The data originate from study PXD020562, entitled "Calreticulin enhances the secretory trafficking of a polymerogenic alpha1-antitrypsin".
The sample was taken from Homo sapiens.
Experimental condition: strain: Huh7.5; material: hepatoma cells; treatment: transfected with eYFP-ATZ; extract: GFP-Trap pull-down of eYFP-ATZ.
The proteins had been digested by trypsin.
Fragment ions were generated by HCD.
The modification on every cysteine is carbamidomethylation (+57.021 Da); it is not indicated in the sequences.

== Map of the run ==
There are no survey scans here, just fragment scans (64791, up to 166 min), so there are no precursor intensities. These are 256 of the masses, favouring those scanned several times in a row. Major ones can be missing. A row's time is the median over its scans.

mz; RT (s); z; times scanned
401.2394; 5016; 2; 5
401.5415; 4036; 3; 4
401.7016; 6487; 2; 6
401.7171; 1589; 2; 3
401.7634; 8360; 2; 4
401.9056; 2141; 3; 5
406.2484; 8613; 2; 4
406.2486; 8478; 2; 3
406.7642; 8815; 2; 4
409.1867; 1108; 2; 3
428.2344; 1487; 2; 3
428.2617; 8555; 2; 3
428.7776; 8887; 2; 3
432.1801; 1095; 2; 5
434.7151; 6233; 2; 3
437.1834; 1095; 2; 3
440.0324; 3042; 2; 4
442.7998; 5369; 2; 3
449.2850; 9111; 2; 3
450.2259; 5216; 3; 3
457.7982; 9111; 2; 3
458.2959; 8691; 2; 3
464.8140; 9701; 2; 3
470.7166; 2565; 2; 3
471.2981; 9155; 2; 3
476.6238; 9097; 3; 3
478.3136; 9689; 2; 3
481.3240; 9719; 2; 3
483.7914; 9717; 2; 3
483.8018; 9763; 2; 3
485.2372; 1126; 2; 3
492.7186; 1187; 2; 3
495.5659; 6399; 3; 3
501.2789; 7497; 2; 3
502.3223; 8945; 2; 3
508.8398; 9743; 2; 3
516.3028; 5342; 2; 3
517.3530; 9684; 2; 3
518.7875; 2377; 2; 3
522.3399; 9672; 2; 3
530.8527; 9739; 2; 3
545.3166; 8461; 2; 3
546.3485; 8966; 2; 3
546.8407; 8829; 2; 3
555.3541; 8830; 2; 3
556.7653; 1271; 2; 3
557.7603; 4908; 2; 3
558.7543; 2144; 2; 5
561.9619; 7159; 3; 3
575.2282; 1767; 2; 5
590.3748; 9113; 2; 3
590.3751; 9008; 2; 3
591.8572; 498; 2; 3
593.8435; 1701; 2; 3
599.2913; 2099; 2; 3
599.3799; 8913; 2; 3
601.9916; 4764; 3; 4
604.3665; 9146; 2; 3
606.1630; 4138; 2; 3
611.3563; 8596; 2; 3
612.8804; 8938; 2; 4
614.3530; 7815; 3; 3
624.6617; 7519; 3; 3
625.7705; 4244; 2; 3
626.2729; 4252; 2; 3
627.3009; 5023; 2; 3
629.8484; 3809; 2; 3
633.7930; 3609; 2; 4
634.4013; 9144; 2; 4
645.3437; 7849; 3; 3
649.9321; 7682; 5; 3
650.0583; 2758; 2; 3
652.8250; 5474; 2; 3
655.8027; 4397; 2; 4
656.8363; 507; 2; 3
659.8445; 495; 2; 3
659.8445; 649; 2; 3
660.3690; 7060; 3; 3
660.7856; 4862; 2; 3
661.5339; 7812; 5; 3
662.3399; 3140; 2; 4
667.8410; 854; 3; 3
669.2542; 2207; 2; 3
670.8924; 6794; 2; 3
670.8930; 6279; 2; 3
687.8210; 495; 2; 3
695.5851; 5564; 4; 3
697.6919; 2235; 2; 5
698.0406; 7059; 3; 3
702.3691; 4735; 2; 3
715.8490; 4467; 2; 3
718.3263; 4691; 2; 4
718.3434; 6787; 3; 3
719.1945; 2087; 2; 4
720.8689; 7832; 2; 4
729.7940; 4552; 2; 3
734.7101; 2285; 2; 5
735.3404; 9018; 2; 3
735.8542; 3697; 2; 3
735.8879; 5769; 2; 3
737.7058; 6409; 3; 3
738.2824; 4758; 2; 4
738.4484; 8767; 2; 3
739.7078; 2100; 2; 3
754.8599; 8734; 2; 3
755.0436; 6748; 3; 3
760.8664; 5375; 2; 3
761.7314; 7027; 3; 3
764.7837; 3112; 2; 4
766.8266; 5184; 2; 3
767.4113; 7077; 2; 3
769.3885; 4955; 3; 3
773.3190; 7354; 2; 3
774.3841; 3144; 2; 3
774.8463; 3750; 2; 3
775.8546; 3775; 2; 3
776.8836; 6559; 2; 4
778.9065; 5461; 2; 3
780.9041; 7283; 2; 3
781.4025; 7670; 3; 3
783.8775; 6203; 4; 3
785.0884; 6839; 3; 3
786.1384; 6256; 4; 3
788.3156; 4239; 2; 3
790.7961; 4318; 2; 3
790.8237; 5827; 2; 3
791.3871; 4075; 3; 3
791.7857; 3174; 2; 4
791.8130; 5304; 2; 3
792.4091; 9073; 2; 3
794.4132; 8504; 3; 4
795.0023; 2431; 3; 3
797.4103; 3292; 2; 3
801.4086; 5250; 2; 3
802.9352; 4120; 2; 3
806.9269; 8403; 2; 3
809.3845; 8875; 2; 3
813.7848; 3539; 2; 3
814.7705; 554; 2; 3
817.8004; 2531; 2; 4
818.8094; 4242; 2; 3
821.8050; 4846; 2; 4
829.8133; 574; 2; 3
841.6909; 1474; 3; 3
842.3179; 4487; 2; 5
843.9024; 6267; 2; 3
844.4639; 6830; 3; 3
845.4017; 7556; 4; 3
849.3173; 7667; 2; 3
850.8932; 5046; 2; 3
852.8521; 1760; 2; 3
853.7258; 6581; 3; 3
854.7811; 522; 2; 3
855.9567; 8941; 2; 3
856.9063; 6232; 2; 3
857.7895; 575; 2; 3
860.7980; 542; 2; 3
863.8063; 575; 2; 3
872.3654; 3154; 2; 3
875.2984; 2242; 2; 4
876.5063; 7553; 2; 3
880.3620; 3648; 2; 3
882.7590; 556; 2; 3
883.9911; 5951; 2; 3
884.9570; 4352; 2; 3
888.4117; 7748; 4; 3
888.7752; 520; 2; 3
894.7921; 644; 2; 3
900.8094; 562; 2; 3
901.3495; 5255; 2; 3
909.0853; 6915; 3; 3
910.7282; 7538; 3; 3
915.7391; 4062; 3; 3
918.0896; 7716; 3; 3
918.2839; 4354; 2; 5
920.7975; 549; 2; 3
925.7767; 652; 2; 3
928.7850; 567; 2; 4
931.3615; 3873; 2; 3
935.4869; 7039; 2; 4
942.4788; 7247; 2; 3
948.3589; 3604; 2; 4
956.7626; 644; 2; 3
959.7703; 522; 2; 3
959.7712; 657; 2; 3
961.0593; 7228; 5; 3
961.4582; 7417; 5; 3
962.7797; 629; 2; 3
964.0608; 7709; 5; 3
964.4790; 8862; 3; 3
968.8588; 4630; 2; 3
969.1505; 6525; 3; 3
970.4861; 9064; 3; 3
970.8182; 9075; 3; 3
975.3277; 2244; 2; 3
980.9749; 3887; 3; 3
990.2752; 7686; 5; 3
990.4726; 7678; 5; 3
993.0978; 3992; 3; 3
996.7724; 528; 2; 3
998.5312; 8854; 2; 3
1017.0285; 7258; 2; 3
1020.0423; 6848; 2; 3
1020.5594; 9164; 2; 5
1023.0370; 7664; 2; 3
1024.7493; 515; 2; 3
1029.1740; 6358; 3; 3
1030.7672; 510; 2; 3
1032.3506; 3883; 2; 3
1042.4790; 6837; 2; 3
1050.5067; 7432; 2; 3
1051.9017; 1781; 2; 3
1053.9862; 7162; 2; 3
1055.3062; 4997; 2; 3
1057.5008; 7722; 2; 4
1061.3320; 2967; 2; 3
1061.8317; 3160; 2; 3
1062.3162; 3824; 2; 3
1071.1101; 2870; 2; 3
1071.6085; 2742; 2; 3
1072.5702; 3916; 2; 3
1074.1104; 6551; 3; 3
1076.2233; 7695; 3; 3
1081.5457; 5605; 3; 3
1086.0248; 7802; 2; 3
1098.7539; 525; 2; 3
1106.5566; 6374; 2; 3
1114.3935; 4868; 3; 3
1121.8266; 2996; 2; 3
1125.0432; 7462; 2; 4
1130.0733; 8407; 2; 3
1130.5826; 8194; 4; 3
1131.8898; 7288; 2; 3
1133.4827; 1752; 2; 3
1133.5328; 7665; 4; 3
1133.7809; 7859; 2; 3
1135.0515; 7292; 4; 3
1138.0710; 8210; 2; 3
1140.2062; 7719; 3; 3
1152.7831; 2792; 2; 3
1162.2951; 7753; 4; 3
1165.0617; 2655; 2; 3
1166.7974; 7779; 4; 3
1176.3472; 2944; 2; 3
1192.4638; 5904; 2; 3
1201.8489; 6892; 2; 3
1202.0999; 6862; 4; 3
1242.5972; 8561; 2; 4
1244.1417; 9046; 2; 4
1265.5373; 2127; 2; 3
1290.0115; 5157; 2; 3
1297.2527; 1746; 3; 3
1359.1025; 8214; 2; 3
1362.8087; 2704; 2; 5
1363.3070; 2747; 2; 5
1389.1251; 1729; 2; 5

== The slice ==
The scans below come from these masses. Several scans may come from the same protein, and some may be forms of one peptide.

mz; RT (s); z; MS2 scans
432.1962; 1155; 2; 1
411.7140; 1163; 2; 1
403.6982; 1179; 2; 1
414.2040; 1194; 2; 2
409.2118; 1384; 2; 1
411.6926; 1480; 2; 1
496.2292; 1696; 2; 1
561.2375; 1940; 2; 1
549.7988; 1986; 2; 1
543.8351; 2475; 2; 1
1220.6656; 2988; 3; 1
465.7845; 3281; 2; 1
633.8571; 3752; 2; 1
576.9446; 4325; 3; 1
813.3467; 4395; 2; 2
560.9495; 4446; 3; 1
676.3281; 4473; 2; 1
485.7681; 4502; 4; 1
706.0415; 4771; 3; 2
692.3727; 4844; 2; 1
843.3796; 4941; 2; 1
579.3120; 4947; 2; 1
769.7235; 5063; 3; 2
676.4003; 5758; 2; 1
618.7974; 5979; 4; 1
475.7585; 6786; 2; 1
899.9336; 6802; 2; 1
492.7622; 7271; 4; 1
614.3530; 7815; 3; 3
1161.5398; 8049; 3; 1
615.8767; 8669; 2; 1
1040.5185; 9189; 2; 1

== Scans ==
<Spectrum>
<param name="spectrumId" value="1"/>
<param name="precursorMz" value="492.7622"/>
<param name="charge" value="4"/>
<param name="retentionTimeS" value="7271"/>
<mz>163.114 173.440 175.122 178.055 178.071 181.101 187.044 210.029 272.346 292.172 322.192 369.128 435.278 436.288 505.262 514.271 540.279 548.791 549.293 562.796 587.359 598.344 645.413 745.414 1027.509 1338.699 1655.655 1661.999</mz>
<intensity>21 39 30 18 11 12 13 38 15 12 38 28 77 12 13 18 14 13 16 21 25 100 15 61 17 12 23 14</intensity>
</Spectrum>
Proposed peptide: YKLDKESYPVFYLFR 99%
Source protein: Endoplasmic reticulum resident protein 29 (ERP29, P30040)
Labelled peaks: y1 at 175.12 | b2 at 292.17 | y2 at 322.19 | y3 at 435.28 | b8-H2O(2+) at 505.26 | b8(2+) at 514.27 | b9(2+) at 562.80 | y4 at 598.34 | y5 at 745.41

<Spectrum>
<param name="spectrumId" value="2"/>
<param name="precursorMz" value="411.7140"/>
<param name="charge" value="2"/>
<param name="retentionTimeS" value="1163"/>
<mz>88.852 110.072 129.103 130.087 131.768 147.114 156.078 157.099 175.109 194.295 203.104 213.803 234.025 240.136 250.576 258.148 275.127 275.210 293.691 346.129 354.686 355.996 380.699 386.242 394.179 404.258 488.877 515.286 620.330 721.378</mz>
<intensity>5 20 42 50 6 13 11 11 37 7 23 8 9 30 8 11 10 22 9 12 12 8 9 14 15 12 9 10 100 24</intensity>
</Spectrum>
Proposed peptide: TTSEEKK 99%
Source protein: Methionine aminopeptidase 2 (METAP2, P50579) (or a close relative)
Labelled peaks: y1-H2O at 129.10 | y1-NH3 at 130.09 | y1 at 147.11 | a2 at 175.11 | b2 at 203.10 | y4-H2O(2+) at 258.15 | y2 at 275.21 | int. SEE at 346.13 | y3-H2O at 386.24 | y3 at 404.26 | y4-H2O at 515.29 | y5 at 620.33 | y6 at 721.38

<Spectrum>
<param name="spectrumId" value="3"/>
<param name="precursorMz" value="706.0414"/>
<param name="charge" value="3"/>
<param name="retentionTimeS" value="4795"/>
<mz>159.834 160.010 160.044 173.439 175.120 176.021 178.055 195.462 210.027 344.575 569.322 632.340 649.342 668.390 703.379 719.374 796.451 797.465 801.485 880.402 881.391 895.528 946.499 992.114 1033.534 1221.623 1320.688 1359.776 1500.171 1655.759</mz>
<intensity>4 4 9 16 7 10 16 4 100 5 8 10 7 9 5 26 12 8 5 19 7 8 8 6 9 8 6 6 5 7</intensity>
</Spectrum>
Proposed peptide: RQGVQVQVSTSNISSLEGAR 90%
Source protein: Fatty acid synthase (FASN, P49327)
Labelled peaks: y1 at 175.12 | b5 at 569.32 | y6 at 632.34 | b6 at 668.39 | y7 at 719.37 | b7 at 796.45 | b8 at 895.53 | y9 at 946.50 | y10 at 1033.53 | y12 at 1221.62 | y13 at 1320.69

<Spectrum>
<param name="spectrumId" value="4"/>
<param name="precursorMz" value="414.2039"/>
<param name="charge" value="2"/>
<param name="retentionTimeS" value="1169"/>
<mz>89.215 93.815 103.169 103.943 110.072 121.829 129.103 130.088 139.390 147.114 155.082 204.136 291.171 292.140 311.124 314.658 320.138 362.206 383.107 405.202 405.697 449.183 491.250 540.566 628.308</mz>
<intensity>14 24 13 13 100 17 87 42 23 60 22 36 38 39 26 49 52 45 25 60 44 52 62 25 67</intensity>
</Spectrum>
Proposed peptide: QAHEASGK 99%
Source protein: Argininosuccinate lyase (ASL, P04424)
Labelled peaks: H immonium at 110.07 | y1-H2O at 129.10 | y1-NH3 at 130.09 | y1 at 147.11 | y2 at 204.14 | y3 at 291.17 | y6(2+) at 314.66 | b3-NH3 at 320.14 | y4 at 362.21 | p-H2O(2+) at 405.20 | p-NH3(2+) at 405.70 | b4-NH3 at 449.18 | y5 at 491.25 | y6 at 628.31

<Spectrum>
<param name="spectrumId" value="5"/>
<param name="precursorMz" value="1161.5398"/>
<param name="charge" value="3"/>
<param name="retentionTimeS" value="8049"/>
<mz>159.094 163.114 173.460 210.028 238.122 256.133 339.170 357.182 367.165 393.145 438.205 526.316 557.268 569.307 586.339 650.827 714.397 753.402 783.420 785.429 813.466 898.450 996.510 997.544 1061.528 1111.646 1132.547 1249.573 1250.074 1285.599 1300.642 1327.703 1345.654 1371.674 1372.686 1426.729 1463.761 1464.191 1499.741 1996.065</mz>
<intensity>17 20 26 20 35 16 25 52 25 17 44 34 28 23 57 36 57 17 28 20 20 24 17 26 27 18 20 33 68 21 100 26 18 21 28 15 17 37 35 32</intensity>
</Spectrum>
Proposed peptide: (ac)-SAPSATPIFAPGENCSPAWGAAPAAYDAADTHLR 60%
Source protein: Guanidinoacetate N-methyltransferase (GAMT, Q14353), if the peptide is right
Labelled peaks: W immonium at 159.09 | int. APS-H2O at 238.12 | int. APS at 256.13 | int. PSAT at 357.18 | b4-H2O at 367.17 | b5-H2O at 438.21 | y4 at 526.32 | b6 at 557.27 | y12(2+) at 650.83 | y7 at 783.42 | y8 at 898.45 | y10 at 1132.55 | y24(2+) at 1249.57 | y24(2+) iso1 at 1250.07 | y12 at 1300.64 | y13 at 1371.67 | y13 iso1 at 1372.69 | y15 at 1499.74

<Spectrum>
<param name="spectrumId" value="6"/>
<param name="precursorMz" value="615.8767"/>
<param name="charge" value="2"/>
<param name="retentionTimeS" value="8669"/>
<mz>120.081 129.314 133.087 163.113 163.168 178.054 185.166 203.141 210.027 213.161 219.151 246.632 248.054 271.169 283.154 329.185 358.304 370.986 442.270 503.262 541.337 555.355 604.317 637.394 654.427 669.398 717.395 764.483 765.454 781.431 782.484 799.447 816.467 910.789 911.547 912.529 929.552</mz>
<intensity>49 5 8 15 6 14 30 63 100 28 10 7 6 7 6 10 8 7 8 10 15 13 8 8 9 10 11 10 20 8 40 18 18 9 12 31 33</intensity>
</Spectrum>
Proposed peptide: VLLTNLQFVLA 99%
Source protein: Kelch repeat and BTB domain-containing protein 4 (KBTBD4, Q9NVX7)
Labelled peaks: F immonium at 120.08 | a2 at 185.17 | y2 at 203.14 | b2 at 213.16 | int. LTN at 329.19 | int. LLTN at 442.27 | int. NLQF at 503.26 | b5 at 541.34 | b6-NH3 at 637.39 | b6 at 654.43 | b7-NH3 at 765.45 | b7 at 782.48 | b8-H2O at 911.55 | b8-NH3 at 912.53 | b8 at 929.55

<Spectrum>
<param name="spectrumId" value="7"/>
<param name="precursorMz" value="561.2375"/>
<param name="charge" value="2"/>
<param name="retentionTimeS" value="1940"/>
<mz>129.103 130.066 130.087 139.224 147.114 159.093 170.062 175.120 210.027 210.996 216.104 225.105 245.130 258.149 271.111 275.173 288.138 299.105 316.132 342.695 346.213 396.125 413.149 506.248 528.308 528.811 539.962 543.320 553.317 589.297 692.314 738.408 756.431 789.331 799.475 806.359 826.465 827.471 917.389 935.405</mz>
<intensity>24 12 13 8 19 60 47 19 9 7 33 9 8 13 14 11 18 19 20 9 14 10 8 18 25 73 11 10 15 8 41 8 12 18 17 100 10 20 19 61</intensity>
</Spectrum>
Proposed peptide: WENGECAQK 99%
Source protein: Beta-lactoglobulin (LGB, P02754, Bos taurus), a common contaminant
Labelled peaks: y1-H2O at 129.10 | y1-NH3 at 130.09 | y1 at 147.11 | W immonium at 159.09 | y2-NH3 at 258.15 | y2 at 275.17 | a2 at 288.14 | b2 at 316.13 | y3 at 346.21 | b3-NH3 at 413.15 | y4 at 506.25 | y6 at 692.31 | y7-NH3 at 789.33 | y7 at 806.36 | y8-H2O at 917.39 | y8 at 935.41

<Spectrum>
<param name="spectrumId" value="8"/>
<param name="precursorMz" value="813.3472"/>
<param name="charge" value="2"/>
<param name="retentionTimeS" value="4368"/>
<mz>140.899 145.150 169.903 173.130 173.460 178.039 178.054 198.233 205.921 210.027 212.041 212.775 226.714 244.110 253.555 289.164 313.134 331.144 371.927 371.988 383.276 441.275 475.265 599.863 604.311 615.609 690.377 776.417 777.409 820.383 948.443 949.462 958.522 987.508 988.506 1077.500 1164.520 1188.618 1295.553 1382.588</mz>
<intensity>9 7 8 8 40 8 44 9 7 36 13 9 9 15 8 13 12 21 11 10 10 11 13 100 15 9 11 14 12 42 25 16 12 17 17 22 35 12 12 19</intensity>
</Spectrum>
Proposed peptide: GWSMSEQSEESVGGR 99%
Source protein: LIM domain and actin-binding protein 1 (LIMA1, Q9UHB6)
Labelled peaks: b2 at 244.11 | y3 at 289.16 | b3-H2O at 313.13 | b3 at 331.14 | y5 at 475.27 | y6 at 604.31 | y8 at 820.38 | y9 at 948.44 | y10 at 1077.50 | y11 at 1164.52 | y12 at 1295.55 | y13 at 1382.59

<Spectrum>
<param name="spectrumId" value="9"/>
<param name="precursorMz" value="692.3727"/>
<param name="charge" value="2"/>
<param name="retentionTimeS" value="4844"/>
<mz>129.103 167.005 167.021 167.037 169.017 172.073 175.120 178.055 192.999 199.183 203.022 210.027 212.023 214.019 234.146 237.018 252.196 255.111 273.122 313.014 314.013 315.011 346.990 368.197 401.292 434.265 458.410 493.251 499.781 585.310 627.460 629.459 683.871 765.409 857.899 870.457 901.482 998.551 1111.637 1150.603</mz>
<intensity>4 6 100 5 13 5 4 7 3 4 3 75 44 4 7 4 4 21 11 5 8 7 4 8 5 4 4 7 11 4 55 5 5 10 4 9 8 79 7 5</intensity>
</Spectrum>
Proposed peptide: NGTLPWLRPDSK 90%
Source protein: S-adenosylmethionine synthase isoform type-2 (MAT2A, P31153)
Labelled peaks: y1-H2O at 129.10 | b2 at 172.07 | y2 at 234.15 | b3-H2O at 255.11 | b3 at 273.12 | b4-H2O at 368.20 | y8(2+) at 499.78 | y5-NH3 at 585.31 | p-NH3(2+) at 683.87 | b7-NH3 at 765.41 | y8 at 998.55 | y9 at 1111.64 | b10 at 1150.60

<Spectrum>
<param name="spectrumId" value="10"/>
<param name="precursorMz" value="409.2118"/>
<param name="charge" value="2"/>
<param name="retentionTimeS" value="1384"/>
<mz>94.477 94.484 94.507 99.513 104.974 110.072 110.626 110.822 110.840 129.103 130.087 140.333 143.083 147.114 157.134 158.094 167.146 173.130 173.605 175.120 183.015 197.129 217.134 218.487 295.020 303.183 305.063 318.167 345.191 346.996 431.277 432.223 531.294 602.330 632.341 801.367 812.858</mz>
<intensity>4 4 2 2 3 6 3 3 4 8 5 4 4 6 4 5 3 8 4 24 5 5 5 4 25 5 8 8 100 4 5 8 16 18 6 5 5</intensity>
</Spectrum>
Proposed peptide: NTAVEQR 98%
Source protein: Supervillin (SVIL, O95425)
Labelled peaks: y1-NH3 at 158.09 | y1 at 175.12 | y2 at 303.18 | y3 at 432.22 | y4 at 531.29 | y5 at 602.33

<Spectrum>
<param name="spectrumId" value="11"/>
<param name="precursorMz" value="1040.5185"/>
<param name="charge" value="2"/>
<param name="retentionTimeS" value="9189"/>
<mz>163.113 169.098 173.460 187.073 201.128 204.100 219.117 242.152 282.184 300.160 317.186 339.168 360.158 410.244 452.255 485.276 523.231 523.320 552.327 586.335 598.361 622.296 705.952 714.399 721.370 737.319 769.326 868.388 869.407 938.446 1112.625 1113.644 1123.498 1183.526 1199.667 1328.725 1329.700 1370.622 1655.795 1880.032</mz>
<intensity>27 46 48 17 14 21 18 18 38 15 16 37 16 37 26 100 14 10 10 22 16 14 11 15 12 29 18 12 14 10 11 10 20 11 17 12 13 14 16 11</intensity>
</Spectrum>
Proposed peptide: M(ox)VPDFYVDSIADLLPALQG 90%
Source protein: Glycerol-3-phosphate phosphatase (PGP, A6NDG6)
Labelled peaks: y2-NH3 at 187.07 | y2 at 204.10 | a2 at 219.12 | int. LPA at 282.18 | y3-NH3 at 300.16 | y3 at 317.19 | int. PDF at 360.16 | int. PALQ at 410.24 | y5 at 485.28 | y6 at 598.36 | int. PDFYV at 622.30 | int. PDFYVD at 737.32 | b6 at 769.33 | b7 at 868.39 | b10 at 1183.53

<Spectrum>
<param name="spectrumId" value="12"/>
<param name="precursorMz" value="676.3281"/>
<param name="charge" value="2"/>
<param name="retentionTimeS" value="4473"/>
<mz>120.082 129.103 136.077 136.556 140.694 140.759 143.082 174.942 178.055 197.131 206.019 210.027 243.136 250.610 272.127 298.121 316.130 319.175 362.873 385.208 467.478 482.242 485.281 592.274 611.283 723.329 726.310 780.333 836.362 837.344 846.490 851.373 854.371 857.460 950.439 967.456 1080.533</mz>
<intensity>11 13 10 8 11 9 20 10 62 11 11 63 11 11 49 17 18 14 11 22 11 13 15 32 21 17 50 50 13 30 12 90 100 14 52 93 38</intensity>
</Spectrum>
Proposed peptide: AAELLQDEYSGR 99%
Source protein: Protein misato homolog 1 (MSTO1, Q9BUK6)
Labelled peaks: Y immonium at 136.08 | b2 at 143.08 | int. EL at 243.14 | b3 at 272.13 | y3 at 319.18 | b4 at 385.21 | y4 at 482.24 | y5 at 611.28 | y6 at 726.31 | y7-H2O at 836.36 | y7-NH3 at 837.34 | y7 at 854.37 | y8 at 967.46 | y9 at 1080.53

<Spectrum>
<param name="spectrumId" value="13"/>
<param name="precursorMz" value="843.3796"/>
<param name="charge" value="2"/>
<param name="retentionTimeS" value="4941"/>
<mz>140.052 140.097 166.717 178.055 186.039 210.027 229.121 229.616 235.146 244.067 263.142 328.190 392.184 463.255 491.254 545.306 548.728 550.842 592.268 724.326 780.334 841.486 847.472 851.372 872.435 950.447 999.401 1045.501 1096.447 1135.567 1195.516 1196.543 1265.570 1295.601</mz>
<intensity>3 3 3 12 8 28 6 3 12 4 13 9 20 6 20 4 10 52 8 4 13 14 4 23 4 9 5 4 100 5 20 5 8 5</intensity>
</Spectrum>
Proposed peptide: YVEVVPCSTEEMSR 90%
Source protein: Epithelial splicing regulatory protein 2 (ESRP2, Q9H6T0)
Labelled peaks: int. VE at 229.12 | a2 at 235.15 | b2 at 263.14 | int. VEV at 328.19 | b3 at 392.18 | a4 at 463.26 | b4 at 491.25 | y9(2+) at 548.73 | y8 at 999.40 | y9 at 1096.45 | y10 at 1195.52

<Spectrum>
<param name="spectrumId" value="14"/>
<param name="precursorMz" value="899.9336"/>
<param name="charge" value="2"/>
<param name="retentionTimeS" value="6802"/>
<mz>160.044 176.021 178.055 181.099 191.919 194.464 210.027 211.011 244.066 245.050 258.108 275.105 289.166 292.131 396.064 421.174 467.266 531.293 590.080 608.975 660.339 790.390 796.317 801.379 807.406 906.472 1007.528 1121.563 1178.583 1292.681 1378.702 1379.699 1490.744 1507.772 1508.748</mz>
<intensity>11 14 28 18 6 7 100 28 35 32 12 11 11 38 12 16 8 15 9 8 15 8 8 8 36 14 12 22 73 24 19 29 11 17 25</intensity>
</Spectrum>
Proposed peptide: YQESLGNTVFELENR 99%
Source protein: E3 ubiquitin-protein ligase Praja-2 (PJA2, O43164)
Labelled peaks: b2-NH3 at 275.11 | y2 at 289.17 | b2 at 292.13 | b3 at 421.17 | y4 at 531.29 | y5 at 660.34 | y6-NH3 at 790.39 | y6 at 807.41 | y7 at 906.47 | y8 at 1007.53 | y9 at 1121.56 | y10 at 1178.58 | y12 at 1378.70 | y12 iso1 at 1379.70 | y13-NH3 at 1490.74 | y13 at 1507.77

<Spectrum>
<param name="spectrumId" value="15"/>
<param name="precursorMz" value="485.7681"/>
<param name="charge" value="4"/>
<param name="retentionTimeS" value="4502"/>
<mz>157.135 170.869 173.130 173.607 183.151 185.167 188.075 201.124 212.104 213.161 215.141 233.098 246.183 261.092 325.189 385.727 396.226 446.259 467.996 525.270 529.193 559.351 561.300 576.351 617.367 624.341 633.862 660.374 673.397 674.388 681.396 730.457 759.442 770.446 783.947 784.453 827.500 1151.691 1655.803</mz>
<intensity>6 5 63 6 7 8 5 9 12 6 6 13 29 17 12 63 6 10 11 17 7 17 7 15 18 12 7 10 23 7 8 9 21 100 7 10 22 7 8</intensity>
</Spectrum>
Proposed peptide: MEIATKDPLNPIKQDVK 99%
Source protein: Inorganic pyrophosphatase (PPA1, Q15181)
Labelled peaks: a2 at 233.10 | y2 at 246.18 | b2 at 261.09 | int. PLN at 325.19 | y10(2+) at 576.35 | y5 at 617.37 | y11(2+) at 633.86 | int. PIKQDV at 681.40 | y6 at 730.46 | y14(2+) at 783.95 | y14(2+) iso1 at 784.45 | y7 at 827.50 | y10 at 1151.69

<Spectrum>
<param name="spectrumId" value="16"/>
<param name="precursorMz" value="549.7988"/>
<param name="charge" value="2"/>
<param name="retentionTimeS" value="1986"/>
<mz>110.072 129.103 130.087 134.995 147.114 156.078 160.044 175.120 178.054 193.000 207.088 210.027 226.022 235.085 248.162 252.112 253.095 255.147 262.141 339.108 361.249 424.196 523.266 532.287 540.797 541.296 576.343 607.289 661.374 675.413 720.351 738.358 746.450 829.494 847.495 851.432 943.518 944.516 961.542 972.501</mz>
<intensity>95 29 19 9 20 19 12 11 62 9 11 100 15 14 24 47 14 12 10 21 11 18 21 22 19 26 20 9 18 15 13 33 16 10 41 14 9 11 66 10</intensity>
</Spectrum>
Proposed peptide: HNTAVSQLTK 99%
Source protein: Structural maintenance of chromosomes protein 4 (SMC4, Q9NTJ3)
Labelled peaks: H immonium at 110.07 | y1-H2O at 129.10 | y1-NH3 at 130.09 | y1 at 147.11 | b2-NH3 at 235.09 | y2 at 248.16 | b2 at 252.11 | b5(2+) at 262.14 | y3 at 361.25 | b4 at 424.20 | b5 at 523.27 | p-H2O(2+) at 540.80 | p-NH3(2+) at 541.30 | y5 at 576.34 | y6 at 675.41 | b7-H2O at 720.35 | b7 at 738.36 | y7 at 746.45 | y8-H2O at 829.49 | y8 at 847.50 | b8 at 851.43 | y9-H2O at 943.52 | y9-NH3 at 944.52 | y9 at 961.54

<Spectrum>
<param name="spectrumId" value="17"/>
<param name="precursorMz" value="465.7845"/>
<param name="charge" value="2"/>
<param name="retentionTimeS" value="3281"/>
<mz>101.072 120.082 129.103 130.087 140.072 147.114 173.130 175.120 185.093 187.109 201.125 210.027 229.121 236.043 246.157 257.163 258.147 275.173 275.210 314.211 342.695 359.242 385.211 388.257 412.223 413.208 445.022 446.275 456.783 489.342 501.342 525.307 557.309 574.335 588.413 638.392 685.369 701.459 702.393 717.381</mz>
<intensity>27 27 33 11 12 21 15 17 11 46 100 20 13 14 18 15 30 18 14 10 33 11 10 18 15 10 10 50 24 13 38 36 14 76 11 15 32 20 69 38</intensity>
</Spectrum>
Proposed peptide: QTSILIQK 99%
Source protein: Serine protease inhibitor Kazal-type 1 (SPINK1, P00995)
Labelled peaks: a1 at 101.07 | y1-H2O at 129.10 | y1-NH3 at 130.09 | y1 at 147.11 | y2-H2O at 257.16 | y2-NH3 at 258.15 | y2 at 275.17 | int. SIL at 314.21 | y3 at 388.26 | b4-H2O at 412.22 | b4-NH3 at 413.21 | p-H2O(2+) at 456.78 | y4 at 501.34 | b5-H2O at 525.31 | b6-H2O at 638.39 | y6 at 701.46

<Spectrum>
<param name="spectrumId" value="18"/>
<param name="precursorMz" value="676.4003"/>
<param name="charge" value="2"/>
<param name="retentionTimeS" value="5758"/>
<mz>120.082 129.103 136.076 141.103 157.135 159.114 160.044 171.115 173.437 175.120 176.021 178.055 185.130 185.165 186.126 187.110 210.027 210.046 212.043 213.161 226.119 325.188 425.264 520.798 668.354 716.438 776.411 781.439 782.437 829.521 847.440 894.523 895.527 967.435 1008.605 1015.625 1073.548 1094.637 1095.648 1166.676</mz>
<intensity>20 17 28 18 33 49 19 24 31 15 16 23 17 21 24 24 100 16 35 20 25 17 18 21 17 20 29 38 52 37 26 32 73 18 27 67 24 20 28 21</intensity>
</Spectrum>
Proposed peptide: none found

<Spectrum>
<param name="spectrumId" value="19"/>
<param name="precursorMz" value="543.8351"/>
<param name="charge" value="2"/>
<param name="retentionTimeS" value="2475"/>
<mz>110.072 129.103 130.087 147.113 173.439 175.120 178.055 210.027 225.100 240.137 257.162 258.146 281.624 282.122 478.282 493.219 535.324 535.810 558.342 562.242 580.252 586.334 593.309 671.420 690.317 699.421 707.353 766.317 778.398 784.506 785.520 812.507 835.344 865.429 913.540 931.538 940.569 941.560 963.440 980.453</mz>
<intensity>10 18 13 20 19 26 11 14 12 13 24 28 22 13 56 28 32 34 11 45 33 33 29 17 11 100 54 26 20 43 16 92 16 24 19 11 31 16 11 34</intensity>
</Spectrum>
Proposed peptide: RQTSILIQK 95%
Source protein: Serine protease inhibitor Kazal-type 1 (SPINK1, P00995)
Labelled peaks: y1-H2O at 129.10 | y1-NH3 at 130.09 | y1 at 147.11 | y2-H2O at 257.16 | y2-NH3 at 258.15 | p-NH3(2+) at 535.32 | a5 at 558.34 | b5 at 586.33 | b6 at 699.42 | y7-H2O at 784.51 | b7 at 812.51 | y8-NH3 at 913.54 | b8 at 940.57

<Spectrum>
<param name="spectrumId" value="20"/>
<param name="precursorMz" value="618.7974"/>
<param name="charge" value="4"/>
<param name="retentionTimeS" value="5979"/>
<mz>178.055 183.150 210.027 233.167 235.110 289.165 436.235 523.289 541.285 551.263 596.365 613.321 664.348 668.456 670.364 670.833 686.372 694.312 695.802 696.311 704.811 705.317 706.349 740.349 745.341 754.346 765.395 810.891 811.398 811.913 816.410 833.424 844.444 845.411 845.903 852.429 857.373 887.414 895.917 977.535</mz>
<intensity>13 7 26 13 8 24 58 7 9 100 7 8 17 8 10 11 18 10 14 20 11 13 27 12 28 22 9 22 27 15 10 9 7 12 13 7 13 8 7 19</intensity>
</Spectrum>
Proposed peptide: SKADEYYPEHTSVLSTIDFGGR 90%
Source protein: Rho GTPase-activating protein 5 (ARHGAP5, Q13017)
Labelled peaks: y3 at 289.17 | y4 at 436.24 | y5 at 551.26 | y6 at 664.35 | b6 at 694.31 | b12-H2O(2+) at 695.80 | b12(2+) at 704.81 | b12(2+) iso1 at 705.32 | b13-H2O(2+) at 745.34 | b13(2+) at 754.35 | y7 at 765.40 | b14(2+) at 810.89 | b14(2+) iso1 at 811.40 | y8 at 852.43 | b7 at 857.37 | b16-H2O(2+) at 895.92

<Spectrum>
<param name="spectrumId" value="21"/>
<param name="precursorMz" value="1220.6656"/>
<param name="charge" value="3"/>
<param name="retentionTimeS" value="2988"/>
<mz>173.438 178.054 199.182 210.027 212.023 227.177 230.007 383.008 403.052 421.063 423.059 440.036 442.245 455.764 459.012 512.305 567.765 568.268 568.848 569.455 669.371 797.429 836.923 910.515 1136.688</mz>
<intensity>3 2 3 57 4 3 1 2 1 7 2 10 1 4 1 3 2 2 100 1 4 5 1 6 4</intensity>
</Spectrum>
Proposed peptide: no reliable match

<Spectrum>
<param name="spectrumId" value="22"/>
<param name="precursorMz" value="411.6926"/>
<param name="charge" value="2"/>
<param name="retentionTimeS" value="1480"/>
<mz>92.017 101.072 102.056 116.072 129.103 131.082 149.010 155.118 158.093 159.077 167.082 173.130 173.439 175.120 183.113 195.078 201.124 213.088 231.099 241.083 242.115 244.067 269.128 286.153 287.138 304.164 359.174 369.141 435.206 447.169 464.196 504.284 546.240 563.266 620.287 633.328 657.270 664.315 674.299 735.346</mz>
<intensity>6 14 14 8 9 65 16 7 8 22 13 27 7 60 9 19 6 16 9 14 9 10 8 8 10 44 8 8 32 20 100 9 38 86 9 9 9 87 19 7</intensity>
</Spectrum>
Proposed peptide: SATVCER 99%
Source protein: Stromal cell-derived factor 2 (SDF2, Q99470)
Labelled peaks: E immonium at 102.06 | a2 at 131.08 | y1-NH3 at 158.09 | b2 at 159.08 | int. TV-CO at 173.13 | y1 at 175.12 | int. TV-H2O at 183.11 | int. TV at 201.12 | b3-H2O at 242.12 | y2-H2O at 286.15 | y2-NH3 at 287.14 | y2 at 304.16 | y6-H2O(2+) at 359.17 | y3-NH3 at 447.17 | y3 at 464.20 | y4-NH3 at 546.24 | y4 at 563.27 | y5 at 664.32 | y6 at 735.35

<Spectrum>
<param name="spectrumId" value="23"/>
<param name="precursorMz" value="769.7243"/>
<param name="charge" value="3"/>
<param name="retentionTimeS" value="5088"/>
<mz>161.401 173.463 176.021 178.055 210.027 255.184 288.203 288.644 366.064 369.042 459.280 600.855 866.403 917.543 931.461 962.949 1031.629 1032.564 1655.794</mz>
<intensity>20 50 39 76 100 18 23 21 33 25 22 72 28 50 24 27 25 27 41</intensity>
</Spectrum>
Proposed peptide: unassigned

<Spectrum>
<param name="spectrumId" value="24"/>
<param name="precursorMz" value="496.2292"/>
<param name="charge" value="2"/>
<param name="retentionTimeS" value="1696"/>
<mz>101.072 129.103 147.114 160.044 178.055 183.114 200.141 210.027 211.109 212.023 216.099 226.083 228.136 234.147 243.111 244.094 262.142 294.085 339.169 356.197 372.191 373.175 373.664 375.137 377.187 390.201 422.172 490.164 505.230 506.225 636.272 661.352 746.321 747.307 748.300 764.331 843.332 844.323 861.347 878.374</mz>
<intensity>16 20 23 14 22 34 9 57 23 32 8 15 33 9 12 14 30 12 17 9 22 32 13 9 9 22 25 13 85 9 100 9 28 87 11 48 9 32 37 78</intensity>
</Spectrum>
Proposed peptide: LNQMDQDK 99%
Source protein: DNA replication licensing factor MCM2 (MCM2, P49736)
Labelled peaks: Q immonium at 101.07 | y1-H2O at 129.10 | y1 at 147.11 | a2 at 200.14 | b2-NH3 at 211.11 | int. DQ-CO at 216.10 | b2 at 228.14 | int. NQ at 243.11 | int. DQ at 244.09 | y2 at 262.14 | b3-NH3 at 339.17 | b3 at 356.20 | y3-H2O at 372.19 | y3-NH3 at 373.18 | y6-H2O(2+) at 373.66 | int. QMD at 375.14 | y3 at 390.20 | int. MDQD at 490.16 | y4 at 505.23 | y5 at 636.27 | y6-H2O at 746.32 | y6-NH3 at 747.31 | y6 at 764.33 | y7-NH3 at 861.35 | y7 at 878.37

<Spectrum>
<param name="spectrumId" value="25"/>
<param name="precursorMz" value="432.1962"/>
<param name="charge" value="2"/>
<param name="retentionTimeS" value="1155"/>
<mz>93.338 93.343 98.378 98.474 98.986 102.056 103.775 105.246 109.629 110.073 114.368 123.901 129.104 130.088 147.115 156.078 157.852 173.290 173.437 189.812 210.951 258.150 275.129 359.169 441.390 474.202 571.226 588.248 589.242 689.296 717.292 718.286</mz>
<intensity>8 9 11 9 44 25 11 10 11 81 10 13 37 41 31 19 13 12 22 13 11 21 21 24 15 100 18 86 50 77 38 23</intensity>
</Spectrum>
Proposed peptide: RSDDNEK 95%
Source protein: Adenylate kinase 2, mitochondrial (AK2, P54819)
Labelled peaks: E immonium at 102.06 | y1-H2O at 129.10 | y1-NH3 at 130.09 | y1 at 147.12 | y2-H2O at 258.15 | b3 at 359.17 | b4 at 474.20 | b5-NH3 at 571.23 | b5 at 588.25 | a6 at 689.30 | b6 at 717.29

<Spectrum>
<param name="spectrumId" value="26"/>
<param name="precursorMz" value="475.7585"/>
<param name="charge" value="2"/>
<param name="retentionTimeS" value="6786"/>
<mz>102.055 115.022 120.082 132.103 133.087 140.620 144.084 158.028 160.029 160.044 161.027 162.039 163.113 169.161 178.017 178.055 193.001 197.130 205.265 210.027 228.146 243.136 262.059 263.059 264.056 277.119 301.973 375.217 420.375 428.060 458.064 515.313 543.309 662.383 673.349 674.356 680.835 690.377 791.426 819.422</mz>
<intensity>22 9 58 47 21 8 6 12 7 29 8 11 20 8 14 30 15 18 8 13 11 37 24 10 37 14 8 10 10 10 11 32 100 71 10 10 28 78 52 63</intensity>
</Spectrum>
Proposed peptide: ARFPAFEL 99%
Source protein: Glutathione S-transferase LANCL1 (LANCL1, O43813)
Labelled peaks: E immonium at 102.06 | F immonium at 120.08 | y1 at 132.10 | b2 at 228.15 | y2-H2O at 243.14 | int. FE at 277.12 | b3 at 375.22 | a5 at 515.31 | b5 at 543.31 | a6 at 662.38 | b6-NH3 at 673.35 | b6 at 690.38 | a7 at 791.43 | b7 at 819.42

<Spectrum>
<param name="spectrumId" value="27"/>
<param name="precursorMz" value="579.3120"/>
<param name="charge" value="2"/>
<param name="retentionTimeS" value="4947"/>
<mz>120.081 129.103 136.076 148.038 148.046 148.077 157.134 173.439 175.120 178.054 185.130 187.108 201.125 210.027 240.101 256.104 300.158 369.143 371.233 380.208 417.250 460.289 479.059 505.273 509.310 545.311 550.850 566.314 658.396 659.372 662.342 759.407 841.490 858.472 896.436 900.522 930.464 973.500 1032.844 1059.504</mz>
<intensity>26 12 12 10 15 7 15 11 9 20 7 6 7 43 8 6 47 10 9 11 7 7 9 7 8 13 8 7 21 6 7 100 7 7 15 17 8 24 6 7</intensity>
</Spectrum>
Proposed peptide: ALDVPSDITAR 99%
Source protein: Growth factor receptor-bound protein 14 (GRB14, Q14449)
Labelled peaks: a2 at 157.13 | y1 at 175.12 | b2 at 185.13 | b3 at 300.16 | y7(2+) at 380.21 | y4 at 460.29 | y6 at 662.34 | y7 at 759.41 | y8 at 858.47 | y9 at 973.50

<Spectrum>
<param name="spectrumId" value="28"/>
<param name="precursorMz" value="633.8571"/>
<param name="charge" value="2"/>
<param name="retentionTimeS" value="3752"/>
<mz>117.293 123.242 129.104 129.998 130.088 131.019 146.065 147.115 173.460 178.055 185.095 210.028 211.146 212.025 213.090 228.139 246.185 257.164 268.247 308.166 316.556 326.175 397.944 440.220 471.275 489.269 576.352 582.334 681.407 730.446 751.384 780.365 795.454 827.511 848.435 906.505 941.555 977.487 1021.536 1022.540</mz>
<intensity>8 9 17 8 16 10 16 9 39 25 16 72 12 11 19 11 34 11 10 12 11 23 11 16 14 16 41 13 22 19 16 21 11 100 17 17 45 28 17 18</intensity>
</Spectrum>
Relative to scan 15, the neutral mass is about 673.34 Da lighter. The peaks in common include that scan's y2, y7 and y10(2+).
Proposed peptide: DPLNPIKQDVK 99%
Source protein: Inorganic pyrophosphatase (PPA1, Q15181)
Labelled peaks: y1-H2O at 129.10 | y1-NH3 at 130.09 | y1 at 147.12 | a2 at 185.10 | int. PL at 211.15 | b2 at 213.09 | int. LN at 228.14 | y2 at 246.19 | int. KQ at 257.16 | b3-H2O at 308.17 | b3 at 326.18 | b4 at 440.22 | y4 at 489.27 | y10(2+) at 576.35 | int. PIKQD at 582.33 | int. PIKQDV at 681.41 | y7 at 827.51 | y8 at 941.56 | b9 at 1021.54 | b9 iso1 at 1022.54

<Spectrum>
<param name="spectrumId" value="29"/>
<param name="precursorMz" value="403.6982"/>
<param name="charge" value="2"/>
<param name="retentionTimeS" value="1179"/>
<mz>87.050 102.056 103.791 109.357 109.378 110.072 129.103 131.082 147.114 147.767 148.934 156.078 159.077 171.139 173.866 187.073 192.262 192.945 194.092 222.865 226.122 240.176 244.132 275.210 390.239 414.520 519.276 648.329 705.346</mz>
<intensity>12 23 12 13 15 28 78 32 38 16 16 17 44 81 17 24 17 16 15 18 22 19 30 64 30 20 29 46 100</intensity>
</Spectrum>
Proposed peptide: TGEEDKK 99%
Source protein: Small acidic protein (SMAP, O00193)
Labelled peaks: E immonium at 102.06 | y1-H2O at 129.10 | a2 at 131.08 | y1 at 147.11 | b2 at 159.08 | int. GE at 187.07 | int. DK at 244.13 | y2 at 275.21 | y3 at 390.24 | y4 at 519.28 | y5 at 648.33 | y6 at 705.35

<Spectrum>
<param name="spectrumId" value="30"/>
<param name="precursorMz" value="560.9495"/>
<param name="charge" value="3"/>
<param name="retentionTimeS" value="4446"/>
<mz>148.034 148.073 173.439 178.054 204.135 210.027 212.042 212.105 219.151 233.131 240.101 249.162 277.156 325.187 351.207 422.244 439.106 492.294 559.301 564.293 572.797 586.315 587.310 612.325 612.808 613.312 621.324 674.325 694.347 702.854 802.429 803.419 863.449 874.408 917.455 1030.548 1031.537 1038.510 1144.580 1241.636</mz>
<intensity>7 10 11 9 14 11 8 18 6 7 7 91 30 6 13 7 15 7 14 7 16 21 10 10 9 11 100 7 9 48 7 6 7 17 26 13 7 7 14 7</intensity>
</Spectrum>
Proposed peptide: YLYPNIDKDHAFGK 99%
Source protein: Signal transducer and activator of transcription 1-alpha/beta (STAT1, P42224)
Labelled peaks: y2 at 204.14 | int. PN at 212.11 | a2 at 249.16 | b2 at 277.16 | int. PNI at 325.19 | y3 at 351.21 | y4 at 422.24 | y5 at 559.30 | y10(2+) at 572.80 | y11-H2O(2+) at 612.33 | y11-NH3(2+) at 612.81 | y11-NH3(2+) iso1 at 613.31 | y11(2+) at 621.32 | y6 at 674.33 | y12-NH3(2+) at 694.35 | y12(2+) at 702.85 | y7 at 802.43 | y8 at 917.46 | y9 at 1030.55 | y10 at 1144.58 | y11 at 1241.64

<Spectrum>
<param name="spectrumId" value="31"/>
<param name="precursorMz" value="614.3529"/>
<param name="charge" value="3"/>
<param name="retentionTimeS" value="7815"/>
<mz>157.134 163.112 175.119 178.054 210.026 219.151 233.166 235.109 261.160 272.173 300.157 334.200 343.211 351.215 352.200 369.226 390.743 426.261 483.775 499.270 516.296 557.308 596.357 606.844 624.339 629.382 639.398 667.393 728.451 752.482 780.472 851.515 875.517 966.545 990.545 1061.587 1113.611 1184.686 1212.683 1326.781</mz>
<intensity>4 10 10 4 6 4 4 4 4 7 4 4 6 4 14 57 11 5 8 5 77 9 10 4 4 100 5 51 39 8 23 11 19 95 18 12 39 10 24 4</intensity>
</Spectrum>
Proposed peptide: SVRPGVAIADFVIFPPR 99%
Source protein: Homogentisate 1,2-dioxygenase (HGD, Q93099)
Labelled peaks: y1 at 175.12 | int. IF-CO at 233.17 | int. IF at 261.16 | y2 at 272.17 | int. IAD at 300.16 | b7(2+) at 334.20 | b3 at 343.21 | y3-H2O at 351.22 | y3-NH3 at 352.20 | y3 at 369.23 | b8(2+) at 390.74 | b9(2+) at 426.26 | b10(2+) at 483.78 | y4-NH3 at 499.27 | y4 at 516.30 | b11(2+) at 557.31 | b6 at 596.36 | b12(2+) at 606.84 | y5 at 629.38 | a7 at 639.40 | b7 at 667.39 | y6 at 728.45 | a8 at 752.48 | b8 at 780.47 | b9 at 851.52 | y7 at 875.52 | b10 at 966.55 | y8 at 990.55 | y9 at 1061.59 | b11 at 1113.61 | a12 at 1184.69 | b12 at 1212.68

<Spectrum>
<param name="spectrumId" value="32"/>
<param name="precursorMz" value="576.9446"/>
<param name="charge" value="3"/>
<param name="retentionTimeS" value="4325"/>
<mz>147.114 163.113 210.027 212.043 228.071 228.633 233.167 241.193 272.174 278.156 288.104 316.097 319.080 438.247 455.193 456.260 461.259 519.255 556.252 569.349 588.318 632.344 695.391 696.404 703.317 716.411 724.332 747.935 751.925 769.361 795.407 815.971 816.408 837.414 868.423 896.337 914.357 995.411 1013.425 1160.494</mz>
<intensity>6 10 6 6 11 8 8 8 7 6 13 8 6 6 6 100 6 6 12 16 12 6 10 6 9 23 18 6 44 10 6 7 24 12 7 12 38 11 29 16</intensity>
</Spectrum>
Proposed peptide: ESTHQSEDVFLPSPR 90%
Source protein: Rho GTPase-activating protein 5 (ARHGAP5, Q13017)
Labelled peaks: y4(2+) at 228.63 | y2 at 272.17 | y4-H2O at 438.25 | b4 at 455.19 | y4 at 456.26 | y5 at 569.35 | y6 at 716.41 | b8-H2O at 896.34 | b8 at 914.36 | b9-H2O at 995.41 | b9 at 1013.43 | b10 at 1160.49

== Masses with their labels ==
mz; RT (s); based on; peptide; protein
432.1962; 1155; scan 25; RSDDNEK; AK2
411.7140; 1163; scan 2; TTSEEKK; METAP2 (or a close relative)
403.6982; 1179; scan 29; TGEEDKK; SMAP
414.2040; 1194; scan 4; QAHEASGK; ASL
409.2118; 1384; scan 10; NTAVEQR; SVIL
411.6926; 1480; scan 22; SATVCER; SDF2
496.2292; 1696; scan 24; LNQMDQDK; MCM2
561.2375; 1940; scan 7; WENGECAQK; LGB of Bos taurus, a contaminant
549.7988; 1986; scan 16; HNTAVSQLTK; SMC4
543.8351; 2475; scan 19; RQTSILIQK; SPINK1
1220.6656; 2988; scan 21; no label; -
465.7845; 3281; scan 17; QTSILIQK; SPINK1
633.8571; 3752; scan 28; DPLNPIKQDVK; PPA1
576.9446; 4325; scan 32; ESTHQSEDVFLPSPR; ARHGAP5
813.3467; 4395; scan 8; GWSMSEQSEESVGGR; LIMA1
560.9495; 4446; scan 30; YLYPNIDKDHAFGK; STAT1
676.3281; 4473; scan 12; AAELLQDEYSGR; MSTO1
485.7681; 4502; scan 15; MEIATKDPLNPIKQDVK; PPA1
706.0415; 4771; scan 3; RQGVQVQVSTSNISSLEGAR; FASN
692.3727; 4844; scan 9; NGTLPWLRPDSK; MAT2A
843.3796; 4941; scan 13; YVEVVPCSTEEMSR; ESRP2
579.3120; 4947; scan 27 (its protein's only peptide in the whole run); ALDVPSDITAR; GRB14 (rests on one peptide)
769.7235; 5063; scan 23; no label; -
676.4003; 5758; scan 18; no label; -
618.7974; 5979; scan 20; SKADEYYPEHTSVLSTIDFGGR; ARHGAP5
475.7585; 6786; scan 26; ARFPAFEL; LANCL1
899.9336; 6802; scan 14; YQESLGNTVFELENR; PJA2
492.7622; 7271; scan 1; YKLDKESYPVFYLFR; ERP29
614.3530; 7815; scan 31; SVRPGVAIADFVIFPPR; HGD
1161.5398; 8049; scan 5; (ac)-SAPSATPIFAPGENCSPAWGAAPAAYDAADTHLR (uncertain); GAMT, if the peptide is right
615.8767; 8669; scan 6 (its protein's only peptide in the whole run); VLLTNLQFVLA; KBTBD4 (rests on one peptide)
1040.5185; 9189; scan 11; M(ox)VPDFYVDSIADLLPALQG; PGP

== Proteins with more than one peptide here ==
- Scans 15 and 28: 2 peptides of Inorganic pyrophosphatase (PPA1, Q15181). These scans cover residues 58-74 of its 289 residues.
- Scans 17 and 19: 2 peptides of Serine protease inhibitor Kazal-type 1 (SPINK1, P00995). These scans cover residues 67-75 of its 79 residues.
- Scans 20 and 32: 2 peptides of Rho GTPase-activating protein 5 (ARHGAP5, Q13017). These scans cover residues 44-65 and 956-970 of its 1502 residues.